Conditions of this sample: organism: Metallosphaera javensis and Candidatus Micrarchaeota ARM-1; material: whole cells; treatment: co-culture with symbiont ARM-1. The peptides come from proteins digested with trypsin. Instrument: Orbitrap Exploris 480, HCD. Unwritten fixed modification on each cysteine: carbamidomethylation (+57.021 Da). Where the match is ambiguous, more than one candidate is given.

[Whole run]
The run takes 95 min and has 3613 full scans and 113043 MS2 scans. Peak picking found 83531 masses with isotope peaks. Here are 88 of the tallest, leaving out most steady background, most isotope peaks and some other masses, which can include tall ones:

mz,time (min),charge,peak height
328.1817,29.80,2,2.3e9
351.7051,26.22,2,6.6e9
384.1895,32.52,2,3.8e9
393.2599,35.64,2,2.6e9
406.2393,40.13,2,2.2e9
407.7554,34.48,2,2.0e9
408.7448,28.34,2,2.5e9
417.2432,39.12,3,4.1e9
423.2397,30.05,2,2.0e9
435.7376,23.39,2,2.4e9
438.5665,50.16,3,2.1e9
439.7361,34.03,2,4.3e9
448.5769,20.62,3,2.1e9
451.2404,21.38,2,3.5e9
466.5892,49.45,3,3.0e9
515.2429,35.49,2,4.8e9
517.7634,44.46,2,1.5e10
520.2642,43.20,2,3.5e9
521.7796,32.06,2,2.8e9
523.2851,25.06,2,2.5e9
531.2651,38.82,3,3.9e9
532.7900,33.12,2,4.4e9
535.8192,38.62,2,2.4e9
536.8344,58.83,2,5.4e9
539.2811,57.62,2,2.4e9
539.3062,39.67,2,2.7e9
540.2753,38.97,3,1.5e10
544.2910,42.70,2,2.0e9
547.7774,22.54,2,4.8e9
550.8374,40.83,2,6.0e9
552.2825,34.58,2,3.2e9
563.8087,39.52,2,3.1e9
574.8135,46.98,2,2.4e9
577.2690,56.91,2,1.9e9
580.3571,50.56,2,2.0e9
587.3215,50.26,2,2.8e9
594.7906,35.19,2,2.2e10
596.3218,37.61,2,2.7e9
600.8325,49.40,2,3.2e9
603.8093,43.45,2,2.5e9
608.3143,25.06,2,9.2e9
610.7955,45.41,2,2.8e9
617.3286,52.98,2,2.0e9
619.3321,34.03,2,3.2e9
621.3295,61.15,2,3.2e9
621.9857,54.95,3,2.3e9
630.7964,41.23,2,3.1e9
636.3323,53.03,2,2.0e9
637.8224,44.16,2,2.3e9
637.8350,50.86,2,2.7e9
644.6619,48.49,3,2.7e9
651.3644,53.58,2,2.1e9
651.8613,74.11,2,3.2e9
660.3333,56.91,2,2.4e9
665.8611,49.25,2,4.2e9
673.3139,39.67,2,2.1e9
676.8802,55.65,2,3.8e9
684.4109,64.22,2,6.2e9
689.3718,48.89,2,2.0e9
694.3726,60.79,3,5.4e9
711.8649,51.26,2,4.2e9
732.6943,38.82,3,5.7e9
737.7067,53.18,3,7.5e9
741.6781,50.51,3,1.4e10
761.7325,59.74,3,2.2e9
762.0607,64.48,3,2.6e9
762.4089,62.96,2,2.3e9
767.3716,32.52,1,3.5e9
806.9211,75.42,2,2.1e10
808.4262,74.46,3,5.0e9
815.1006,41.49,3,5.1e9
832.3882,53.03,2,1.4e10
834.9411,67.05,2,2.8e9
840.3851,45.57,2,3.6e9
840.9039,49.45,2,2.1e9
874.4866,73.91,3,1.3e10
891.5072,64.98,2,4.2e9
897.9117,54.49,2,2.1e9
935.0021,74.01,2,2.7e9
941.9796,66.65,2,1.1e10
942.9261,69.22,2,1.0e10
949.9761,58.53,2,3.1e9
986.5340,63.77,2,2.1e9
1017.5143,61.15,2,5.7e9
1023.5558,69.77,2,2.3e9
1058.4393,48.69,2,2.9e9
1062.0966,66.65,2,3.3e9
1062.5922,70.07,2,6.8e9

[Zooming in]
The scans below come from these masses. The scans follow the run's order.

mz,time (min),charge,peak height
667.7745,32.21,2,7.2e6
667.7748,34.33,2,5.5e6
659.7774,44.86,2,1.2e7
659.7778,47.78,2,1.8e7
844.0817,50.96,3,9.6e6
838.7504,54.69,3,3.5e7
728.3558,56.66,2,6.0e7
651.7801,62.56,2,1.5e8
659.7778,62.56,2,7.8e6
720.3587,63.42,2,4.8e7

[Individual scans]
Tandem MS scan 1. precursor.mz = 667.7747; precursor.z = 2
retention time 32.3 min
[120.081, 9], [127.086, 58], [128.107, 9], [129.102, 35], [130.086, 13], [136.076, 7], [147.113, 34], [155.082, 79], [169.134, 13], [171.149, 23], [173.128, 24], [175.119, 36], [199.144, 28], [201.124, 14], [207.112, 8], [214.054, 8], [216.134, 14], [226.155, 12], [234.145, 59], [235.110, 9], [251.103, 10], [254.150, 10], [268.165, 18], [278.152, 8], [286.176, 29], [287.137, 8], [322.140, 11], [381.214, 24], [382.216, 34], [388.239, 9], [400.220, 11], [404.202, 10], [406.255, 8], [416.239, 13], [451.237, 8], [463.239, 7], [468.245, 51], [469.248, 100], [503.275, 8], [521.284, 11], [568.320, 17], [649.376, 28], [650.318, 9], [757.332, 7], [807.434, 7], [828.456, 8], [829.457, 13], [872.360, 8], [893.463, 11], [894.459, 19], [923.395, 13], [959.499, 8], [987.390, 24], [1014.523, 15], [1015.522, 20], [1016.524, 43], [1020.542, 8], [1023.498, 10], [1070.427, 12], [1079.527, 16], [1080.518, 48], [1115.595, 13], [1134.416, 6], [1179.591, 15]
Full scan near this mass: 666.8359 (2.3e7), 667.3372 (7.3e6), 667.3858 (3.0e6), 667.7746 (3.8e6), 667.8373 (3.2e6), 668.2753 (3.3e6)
Best candidate: VTM(+15.99)DDFM(+15.99)NAMK (0.90)
Marked peaks:
120.081 Imm-F
129.102 y1-H2O
130.086 y1-NH3
147.113 y1
173.128 a2
201.124 b2
278.152 y2
463.239 y4
757.332 y6
872.360 y7
923.395 y8-CH4SO
987.390 y8
1070.427 y9-CH4SO
1134.416 y9

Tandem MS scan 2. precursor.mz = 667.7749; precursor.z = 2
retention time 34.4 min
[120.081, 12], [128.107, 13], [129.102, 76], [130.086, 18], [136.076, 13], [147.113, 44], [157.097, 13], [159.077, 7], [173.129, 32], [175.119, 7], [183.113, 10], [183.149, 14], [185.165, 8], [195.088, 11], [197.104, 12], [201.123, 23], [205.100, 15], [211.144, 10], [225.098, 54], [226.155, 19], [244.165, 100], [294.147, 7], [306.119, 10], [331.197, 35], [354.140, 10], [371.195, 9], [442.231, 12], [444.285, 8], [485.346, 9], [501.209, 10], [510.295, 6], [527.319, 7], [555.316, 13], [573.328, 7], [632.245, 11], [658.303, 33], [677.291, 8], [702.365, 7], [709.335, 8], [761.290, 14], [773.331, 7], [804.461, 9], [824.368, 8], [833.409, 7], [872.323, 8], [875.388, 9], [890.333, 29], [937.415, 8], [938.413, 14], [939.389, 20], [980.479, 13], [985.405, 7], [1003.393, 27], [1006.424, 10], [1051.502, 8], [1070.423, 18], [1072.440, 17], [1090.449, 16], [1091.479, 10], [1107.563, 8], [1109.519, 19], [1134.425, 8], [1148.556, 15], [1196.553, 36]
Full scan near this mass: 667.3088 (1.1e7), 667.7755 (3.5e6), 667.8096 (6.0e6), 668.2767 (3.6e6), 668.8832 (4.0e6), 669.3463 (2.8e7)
The same precursor as scan 1, but 2 min later. A modification may sit on another residue here, which would move the fragments between the two sites. The peaks in common include scan 1's b2, y1 and y9.
Best candidate: VTMDDFM(+15.99)NAM(+15.99)K (0.99)
Marked peaks:
120.081 Imm-F
129.102 y1-H2O
130.086 y1-NH3
147.113 y1
173.129 a2
183.113 b2-H2O
201.123 b2
294.147 y2
709.335 y6-CH4SO
773.331 y6
939.389 y8-CH4SO
1003.393 y8
1070.423 y9-CH4SO
1134.425 y9

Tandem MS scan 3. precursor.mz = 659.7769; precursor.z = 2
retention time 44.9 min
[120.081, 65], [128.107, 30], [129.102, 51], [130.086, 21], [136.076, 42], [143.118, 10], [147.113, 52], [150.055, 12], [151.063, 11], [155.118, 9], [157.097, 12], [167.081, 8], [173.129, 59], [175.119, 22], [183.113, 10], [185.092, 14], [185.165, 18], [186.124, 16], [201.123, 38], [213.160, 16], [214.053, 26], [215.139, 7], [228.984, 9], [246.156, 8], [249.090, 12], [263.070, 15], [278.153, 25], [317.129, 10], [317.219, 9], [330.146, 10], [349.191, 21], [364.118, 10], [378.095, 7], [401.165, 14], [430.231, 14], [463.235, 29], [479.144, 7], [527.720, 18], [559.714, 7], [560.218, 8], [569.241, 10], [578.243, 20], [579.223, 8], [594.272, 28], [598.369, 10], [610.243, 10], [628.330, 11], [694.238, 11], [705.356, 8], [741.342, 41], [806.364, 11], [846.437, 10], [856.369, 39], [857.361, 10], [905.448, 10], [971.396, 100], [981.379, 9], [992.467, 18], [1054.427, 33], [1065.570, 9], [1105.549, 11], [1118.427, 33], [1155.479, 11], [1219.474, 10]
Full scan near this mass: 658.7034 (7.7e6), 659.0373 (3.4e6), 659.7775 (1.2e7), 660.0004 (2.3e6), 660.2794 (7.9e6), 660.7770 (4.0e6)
Relative to scan 1, the neutral mass is about 16.00 Da lighter. Shared peaks include that scan's b2, y1, y2 and y4. Moved by the same mass: scan 1's y6 to 741.342, y7 to 856.369, y8 to 971.396, y9 to 1118.427.
Best candidate: VTM(+15.99)DDFMNAMK (0.99)
Marked peaks:
120.081 Imm-F
129.102 y1-H2O
130.086 y1-NH3
147.113 y1
173.129 a2
183.113 b2-H2O
201.123 b2
249.090 int. TM(+15.99)
263.070 int. M(+15.99)D
278.153 y2
317.129 int. MNA
330.146 b3-H2O
349.191 y3
364.118 int. TM(+15.99)D
378.095 int. M(+15.99)DD
463.235 y4
479.144 int. TM(+15.99)DD
527.720 y9-CH4SO++
559.714 y9++
560.218 y9++ isotope
578.243 y10-CH4SO++
594.272 y5
610.243 y10++
741.342 y6
856.369 y7
971.396 y8
1054.427 y9-CH4SO
1118.427 y9
1155.479 y10-CH4SO
1219.474 y10

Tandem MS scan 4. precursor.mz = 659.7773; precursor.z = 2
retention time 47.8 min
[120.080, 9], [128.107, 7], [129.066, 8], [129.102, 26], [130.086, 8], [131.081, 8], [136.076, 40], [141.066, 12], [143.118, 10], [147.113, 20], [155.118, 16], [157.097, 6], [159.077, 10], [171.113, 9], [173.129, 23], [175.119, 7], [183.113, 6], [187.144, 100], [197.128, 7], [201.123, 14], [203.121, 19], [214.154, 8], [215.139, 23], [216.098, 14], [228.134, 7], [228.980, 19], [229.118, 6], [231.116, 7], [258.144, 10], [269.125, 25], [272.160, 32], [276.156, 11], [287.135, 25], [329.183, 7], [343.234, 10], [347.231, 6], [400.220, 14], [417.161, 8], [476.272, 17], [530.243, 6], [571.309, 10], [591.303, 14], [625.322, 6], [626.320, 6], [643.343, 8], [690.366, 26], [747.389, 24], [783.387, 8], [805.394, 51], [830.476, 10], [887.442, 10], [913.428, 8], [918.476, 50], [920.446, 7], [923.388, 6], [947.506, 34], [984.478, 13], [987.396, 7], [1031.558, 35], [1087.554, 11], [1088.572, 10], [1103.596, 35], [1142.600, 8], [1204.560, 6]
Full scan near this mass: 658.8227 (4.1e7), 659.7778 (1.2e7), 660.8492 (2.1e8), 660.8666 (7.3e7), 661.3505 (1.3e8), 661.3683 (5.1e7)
Relative to scan 1, the neutral mass is about 15.99 Da lighter. Shared peaks include that scan's b2, y1 and y8.
Best candidate: VTMDDFM(+15.99)NAMK (0.50); alternatively VTMDDFMNAM(+15.99)K (0.35)
Same sequence; the site is what is uncertain.
Marked peaks (best match):
120.080 Imm-F
129.102 y1-H2O
130.086 y1-NH3
147.113 y1
173.129 a2
183.113 b2-H2O
201.123 b2
923.388 y8-CH4SO
987.396 y8
Probable second peptide in the scan: TIGVSIGDEVTVK (2+), giving b2 215.139, b3 272.160, y3 347.231, y6 690.366, y7 747.389, y9 947.506, y11 1103.596

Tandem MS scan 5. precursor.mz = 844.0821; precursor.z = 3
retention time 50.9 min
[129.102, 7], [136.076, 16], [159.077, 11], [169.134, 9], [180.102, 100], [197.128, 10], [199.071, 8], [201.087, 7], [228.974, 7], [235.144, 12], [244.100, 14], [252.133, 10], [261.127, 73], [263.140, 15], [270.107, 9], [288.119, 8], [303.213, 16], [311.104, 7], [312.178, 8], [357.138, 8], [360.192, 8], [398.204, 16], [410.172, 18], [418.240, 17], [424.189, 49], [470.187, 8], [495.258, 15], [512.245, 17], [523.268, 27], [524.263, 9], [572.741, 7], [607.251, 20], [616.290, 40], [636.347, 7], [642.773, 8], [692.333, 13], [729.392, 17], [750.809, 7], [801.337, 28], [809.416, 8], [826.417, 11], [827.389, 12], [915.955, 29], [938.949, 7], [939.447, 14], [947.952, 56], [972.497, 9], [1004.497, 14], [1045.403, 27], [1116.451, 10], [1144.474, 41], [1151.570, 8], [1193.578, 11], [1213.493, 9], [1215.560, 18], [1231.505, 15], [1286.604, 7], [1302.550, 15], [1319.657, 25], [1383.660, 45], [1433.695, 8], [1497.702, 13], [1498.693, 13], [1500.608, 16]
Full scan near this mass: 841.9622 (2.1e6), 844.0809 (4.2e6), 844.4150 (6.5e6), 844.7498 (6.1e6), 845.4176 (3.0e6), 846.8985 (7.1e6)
Best candidate: LM(+15.99)YVIPTAQNPAGTTM(+15.99)YLDDRK (0.99)
Marked peaks:
129.102 y1-H2O
136.076 Imm-Y
197.128 b2-CH4SO
261.127 b2
303.213 y2
360.192 b3-CH4SO
398.204 int. PTAQ
410.172 int. M(+15.99)YV
418.240 y3
424.189 b3
512.245 int. PTAQN
636.347 b5
692.333 y12++
809.416 y6
915.955 y17-CH4SO++
938.949 y17-H2O++
939.447 y17-NH3++
947.952 y17++
972.497 y18-CH4SO++
1004.497 y18++
1151.570 y10-CH4SO
1215.560 y10
1286.604 y11
1319.657 y12-CH4SO
1383.660 y12
1433.695 y13-CH4SO
1497.702 y13
1498.693 y13 isotope

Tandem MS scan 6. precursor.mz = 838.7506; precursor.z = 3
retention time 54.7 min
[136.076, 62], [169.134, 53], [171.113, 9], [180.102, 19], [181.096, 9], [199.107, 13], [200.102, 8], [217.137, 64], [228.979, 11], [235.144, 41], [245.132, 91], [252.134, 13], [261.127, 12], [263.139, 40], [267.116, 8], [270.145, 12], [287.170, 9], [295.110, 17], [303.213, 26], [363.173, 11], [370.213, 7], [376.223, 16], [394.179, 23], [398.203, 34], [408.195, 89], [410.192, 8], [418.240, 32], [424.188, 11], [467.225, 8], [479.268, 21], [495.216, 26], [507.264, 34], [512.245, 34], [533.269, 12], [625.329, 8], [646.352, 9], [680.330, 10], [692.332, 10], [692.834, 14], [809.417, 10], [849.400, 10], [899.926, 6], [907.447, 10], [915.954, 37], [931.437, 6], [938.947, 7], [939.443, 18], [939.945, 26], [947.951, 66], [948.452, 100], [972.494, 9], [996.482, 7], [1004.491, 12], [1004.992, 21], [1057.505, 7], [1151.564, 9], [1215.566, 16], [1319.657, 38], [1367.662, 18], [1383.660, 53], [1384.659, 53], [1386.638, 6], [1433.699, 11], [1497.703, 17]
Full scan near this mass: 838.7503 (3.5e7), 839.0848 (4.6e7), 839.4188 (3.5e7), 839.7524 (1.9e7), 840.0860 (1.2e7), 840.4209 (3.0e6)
Against scan 5, this peptide measures about 15.99 Da lighter. Shared peaks include that scan's y3, y6, y10, y12, y12++, y13, y17++ and y18++. Shifted by that mass: that scan's b2 to 245.132, b3 to 408.195.
Best candidate: LMYVIPTAQNPAGTTM(+15.99)YLDDRK (0.99)
Marked peaks:
136.076 Imm-Y
171.113 int. PT-CO
181.096 int. PT-H2O
199.107 int. PT
200.102 int. AQ
217.137 a2
235.144 int. YV-CO
245.132 b2
252.134 int. PTA-H2O
263.139 int. YV
267.116 int. MY-CO
270.145 int. PTA
295.110 int. MY
303.213 y2
376.223 int. YVI
394.179 int. MYV
398.203 int. PTAQ
408.195 b3
418.240 y3
424.188 int. M(+15.99)YL
479.268 a4
507.264 b4
512.245 int. PTAQN
533.269 y4
646.352 y5
692.332 y12++
692.834 y12++ isotope
809.417 y6
915.954 y17-CH4SO++
938.947 y17-H2O++
947.951 y17++
948.452 y17++ isotope
972.494 y18-CH4SO++
1004.491 y18++
1004.992 y18++ isotope
1057.505 y8
1151.564 y10-CH4SO
1215.566 y10
1319.657 y12-CH4SO
1383.660 y12
1384.659 y12 isotope
1433.699 y13-CH4SO
1497.703 y13

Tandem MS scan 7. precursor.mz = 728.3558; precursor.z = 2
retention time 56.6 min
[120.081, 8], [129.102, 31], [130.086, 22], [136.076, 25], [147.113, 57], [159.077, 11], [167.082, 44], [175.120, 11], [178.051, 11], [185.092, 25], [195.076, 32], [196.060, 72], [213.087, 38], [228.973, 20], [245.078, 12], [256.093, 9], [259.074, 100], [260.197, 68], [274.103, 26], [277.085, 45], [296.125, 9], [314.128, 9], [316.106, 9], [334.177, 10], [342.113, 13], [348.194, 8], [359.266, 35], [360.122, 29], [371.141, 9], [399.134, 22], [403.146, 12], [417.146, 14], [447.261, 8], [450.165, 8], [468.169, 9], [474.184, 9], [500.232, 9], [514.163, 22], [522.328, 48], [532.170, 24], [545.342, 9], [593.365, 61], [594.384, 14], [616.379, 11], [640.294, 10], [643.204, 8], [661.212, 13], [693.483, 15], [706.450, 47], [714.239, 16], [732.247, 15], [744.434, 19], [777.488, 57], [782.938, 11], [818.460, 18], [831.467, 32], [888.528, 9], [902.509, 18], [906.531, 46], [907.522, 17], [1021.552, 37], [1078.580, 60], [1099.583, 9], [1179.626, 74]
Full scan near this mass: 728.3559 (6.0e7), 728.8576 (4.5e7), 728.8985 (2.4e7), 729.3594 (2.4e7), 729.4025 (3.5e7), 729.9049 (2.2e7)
Best candidate: EM(+15.99)TGDEALAYVLK (0.99)
Marked peaks:
129.102 y1-H2O
130.086 y1-NH3
136.076 Imm-Y
147.113 y1
159.077 int. TG
213.087 b2-CH4SO
245.078 int. DE
256.093 int. TGD-H2O
259.074 b2-H2O
260.197 y2
274.103 int. TGD
277.085 b2
334.177 int. AYV
348.194 int. LAY
359.266 y3
360.122 b3-H2O
403.146 int. TGDE
417.146 b4-H2O
447.261 int. LAYV
522.328 y4
532.170 b5-H2O
593.365 y5
661.212 b6-H2O
706.450 y6
732.247 b7-H2O
777.488 y7
906.531 y8
1021.552 y9
1078.580 y10
1179.626 y11
Probable second peptide in the scan: KRPIVVVQSEDELAAINM(+15.99)ASGAALTGVR (4+), giving y1 175.120, y5 545.342, y6 616.379, y8 744.434, y9 831.467, y10 902.509

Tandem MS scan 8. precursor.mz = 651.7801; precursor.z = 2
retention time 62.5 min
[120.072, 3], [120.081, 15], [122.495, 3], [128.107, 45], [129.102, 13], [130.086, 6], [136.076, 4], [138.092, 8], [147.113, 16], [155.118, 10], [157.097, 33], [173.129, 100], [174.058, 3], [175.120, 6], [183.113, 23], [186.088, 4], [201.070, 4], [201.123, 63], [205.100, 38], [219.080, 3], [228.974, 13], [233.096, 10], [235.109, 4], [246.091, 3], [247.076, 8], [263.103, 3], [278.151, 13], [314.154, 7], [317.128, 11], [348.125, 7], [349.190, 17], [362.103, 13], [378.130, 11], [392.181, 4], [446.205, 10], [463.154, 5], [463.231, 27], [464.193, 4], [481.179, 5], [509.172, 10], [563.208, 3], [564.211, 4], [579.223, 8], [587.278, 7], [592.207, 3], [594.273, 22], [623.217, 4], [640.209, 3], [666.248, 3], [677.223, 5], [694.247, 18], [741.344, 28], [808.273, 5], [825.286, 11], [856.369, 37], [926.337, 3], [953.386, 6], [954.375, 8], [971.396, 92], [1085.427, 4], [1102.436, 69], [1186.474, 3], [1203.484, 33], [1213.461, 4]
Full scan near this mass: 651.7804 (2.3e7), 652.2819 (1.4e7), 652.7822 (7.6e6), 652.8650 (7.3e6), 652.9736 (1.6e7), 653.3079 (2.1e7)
Against scan 3, the neutral mass is about 15.99 Da lighter. Shared peaks include scan 3's y1, y2, y3, y4, y5, y6, y7 and y8. Shifted by that mass: scan 3's y9 to 1102.436, y10 to 1203.484.
Best candidate: VTMDDFMNAMK (0.99)
Marked peaks:
120.081 Imm-F
129.102 y1-H2O
130.086 y1-NH3
147.113 y1
173.129 a2
183.113 b2-H2O
186.088 int. NA
201.123 b2
205.100 int. TM-CO
219.080 int. MD-CO
233.096 int. TM
235.109 int. DF-CO
246.091 int. MN
247.076 int. MD
263.103 int. DF
278.151 y2
314.154 b3-H2O
317.128 int. MNA
348.125 int. TMD
349.190 y3
362.103 int. MDD
378.130 int. DDF
446.205 y4-NH3
463.231 y4
464.193 int. FMNA
509.172 int. MDDF
594.273 y5
741.344 y6
856.369 y7
953.386 y8-H2O
954.375 b8
971.396 y8
1102.436 y9
1203.484 y10

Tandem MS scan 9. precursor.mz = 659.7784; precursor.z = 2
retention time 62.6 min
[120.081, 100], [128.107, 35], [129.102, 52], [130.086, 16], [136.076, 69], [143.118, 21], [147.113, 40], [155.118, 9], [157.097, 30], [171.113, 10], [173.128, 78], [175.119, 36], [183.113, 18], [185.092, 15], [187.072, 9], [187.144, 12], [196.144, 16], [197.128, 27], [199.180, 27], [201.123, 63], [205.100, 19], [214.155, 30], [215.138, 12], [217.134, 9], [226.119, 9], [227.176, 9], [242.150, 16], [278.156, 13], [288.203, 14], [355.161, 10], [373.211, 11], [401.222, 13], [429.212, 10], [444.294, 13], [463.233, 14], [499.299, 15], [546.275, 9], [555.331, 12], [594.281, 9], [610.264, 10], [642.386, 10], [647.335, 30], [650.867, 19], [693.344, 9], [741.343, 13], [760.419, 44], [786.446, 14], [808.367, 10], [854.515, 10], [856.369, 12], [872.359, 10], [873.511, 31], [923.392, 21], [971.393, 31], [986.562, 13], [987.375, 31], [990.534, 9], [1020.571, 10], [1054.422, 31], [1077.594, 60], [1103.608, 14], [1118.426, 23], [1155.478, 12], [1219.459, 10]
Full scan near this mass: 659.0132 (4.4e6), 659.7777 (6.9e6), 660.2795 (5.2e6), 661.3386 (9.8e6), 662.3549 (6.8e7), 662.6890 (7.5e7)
Same precursor as scan 3, but 18 min later. The peaks in common include scan 3's y1, y2, y4, y5, y6, y7, y8 and y9.
Best candidate: VTM(+15.99)DDFMNAMK (0.95)
Marked peaks:
120.081 Imm-F
129.102 y1-H2O
130.086 y1-NH3
147.113 y1
173.128 a2
183.113 b2-H2O
201.123 b2
278.156 y2
463.233 y4
594.281 y5
741.343 y6
856.369 y7
971.393 y8
1118.426 y9
1155.478 y10-CH4SO

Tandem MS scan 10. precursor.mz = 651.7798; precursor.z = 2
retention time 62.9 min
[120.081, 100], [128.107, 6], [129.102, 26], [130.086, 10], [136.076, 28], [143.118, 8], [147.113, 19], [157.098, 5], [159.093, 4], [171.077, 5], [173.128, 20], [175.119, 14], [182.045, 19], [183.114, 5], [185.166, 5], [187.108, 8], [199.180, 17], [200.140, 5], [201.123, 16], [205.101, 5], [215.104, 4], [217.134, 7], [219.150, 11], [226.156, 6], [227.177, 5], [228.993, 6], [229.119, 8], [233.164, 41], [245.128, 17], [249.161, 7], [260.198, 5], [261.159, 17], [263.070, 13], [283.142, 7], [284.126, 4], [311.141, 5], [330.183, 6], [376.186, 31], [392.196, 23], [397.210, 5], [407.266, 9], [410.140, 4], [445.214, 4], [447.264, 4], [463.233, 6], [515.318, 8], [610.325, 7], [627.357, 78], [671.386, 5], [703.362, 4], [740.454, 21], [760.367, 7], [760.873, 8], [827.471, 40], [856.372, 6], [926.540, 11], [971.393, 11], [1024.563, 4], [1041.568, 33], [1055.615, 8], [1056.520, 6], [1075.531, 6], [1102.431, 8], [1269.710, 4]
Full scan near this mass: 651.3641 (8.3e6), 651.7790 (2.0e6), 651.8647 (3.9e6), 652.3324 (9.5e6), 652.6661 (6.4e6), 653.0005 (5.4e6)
Same precursor as scan 8 and at about the same time. The peaks in common include scan 8's b2, y1, y4, y7, y8 and y9.
Best candidate: VTMDDFMNAMK (0.98)
Marked peaks:
120.081 Imm-F
129.102 y1-H2O
130.086 y1-NH3
147.113 y1
173.128 a2
183.114 b2-H2O
201.123 b2
463.233 y4
856.372 y7
971.393 y8
1102.431 y9

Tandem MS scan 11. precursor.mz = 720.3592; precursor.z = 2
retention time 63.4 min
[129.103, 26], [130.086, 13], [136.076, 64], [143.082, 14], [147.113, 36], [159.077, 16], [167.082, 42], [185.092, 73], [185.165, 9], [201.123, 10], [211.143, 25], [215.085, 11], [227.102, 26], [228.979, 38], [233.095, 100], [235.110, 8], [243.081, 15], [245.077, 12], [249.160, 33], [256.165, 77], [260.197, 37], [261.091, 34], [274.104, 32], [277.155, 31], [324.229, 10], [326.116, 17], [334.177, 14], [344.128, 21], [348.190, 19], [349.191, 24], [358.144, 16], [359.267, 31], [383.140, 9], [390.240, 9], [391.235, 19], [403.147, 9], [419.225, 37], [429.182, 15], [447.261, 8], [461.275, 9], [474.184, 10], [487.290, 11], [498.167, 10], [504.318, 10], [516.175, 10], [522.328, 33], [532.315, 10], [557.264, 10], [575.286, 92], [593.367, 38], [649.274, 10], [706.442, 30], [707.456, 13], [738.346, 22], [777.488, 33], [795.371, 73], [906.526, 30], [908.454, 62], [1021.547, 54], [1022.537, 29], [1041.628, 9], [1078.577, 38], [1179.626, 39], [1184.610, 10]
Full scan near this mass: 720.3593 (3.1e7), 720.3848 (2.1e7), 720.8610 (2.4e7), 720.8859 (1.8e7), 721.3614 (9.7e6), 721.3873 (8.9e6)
Against scan 7, this peptide measures about 15.99 Da lighter. The peaks in common include that scan's y4, y5, y6, y7, y8, y9, y10 and y11. Shifted by that mass: that scan's b2 to 261.091.
Best candidate: EMTGDEALAYVLK (0.99)
Marked peaks:
129.103 y1-H2O
130.086 y1-NH3
136.076 Imm-Y
147.113 y1
233.095 a2
243.081 b2-H2O
260.197 y2
261.091 b2
274.104 int. TGD
334.177 int. AYV
344.128 b3-H2O
348.190 int. LAY
359.267 y3
403.147 int. TGDE
447.261 int. LAYV
504.318 y4-H2O
516.175 b5-H2O
522.328 y4
593.367 y5
706.442 y6
777.488 y7
906.526 y8
1021.547 y9
1078.577 y10
1179.626 y11
Probable second peptide in the scan: AALYLLGYPEMAK (2+), giving b2 143.082, b3 256.165, y3 349.191, b5 532.315, y5 575.286, y6 738.346, y7 795.371, y8 908.454

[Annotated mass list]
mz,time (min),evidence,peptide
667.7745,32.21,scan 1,VTM(+15.99)DDFM(+15.99)NAMK
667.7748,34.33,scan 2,VTMDDFM(+15.99)NAM(+15.99)K
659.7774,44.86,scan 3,VTM(+15.99)DDFMNAMK
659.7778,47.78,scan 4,VTMDDFM(+15.99)NAMK (site uncertain)
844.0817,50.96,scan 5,LM(+15.99)YVIPTAQNPAGTTM(+15.99)YLDDRK
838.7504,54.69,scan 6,LMYVIPTAQNPAGTTM(+15.99)YLDDRK
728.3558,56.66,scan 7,EM(+15.99)TGDEALAYVLK
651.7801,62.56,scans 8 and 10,VTMDDFMNAMK
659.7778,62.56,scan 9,VTM(+15.99)DDFMNAMK
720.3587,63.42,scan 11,EMTGDEALAYVLK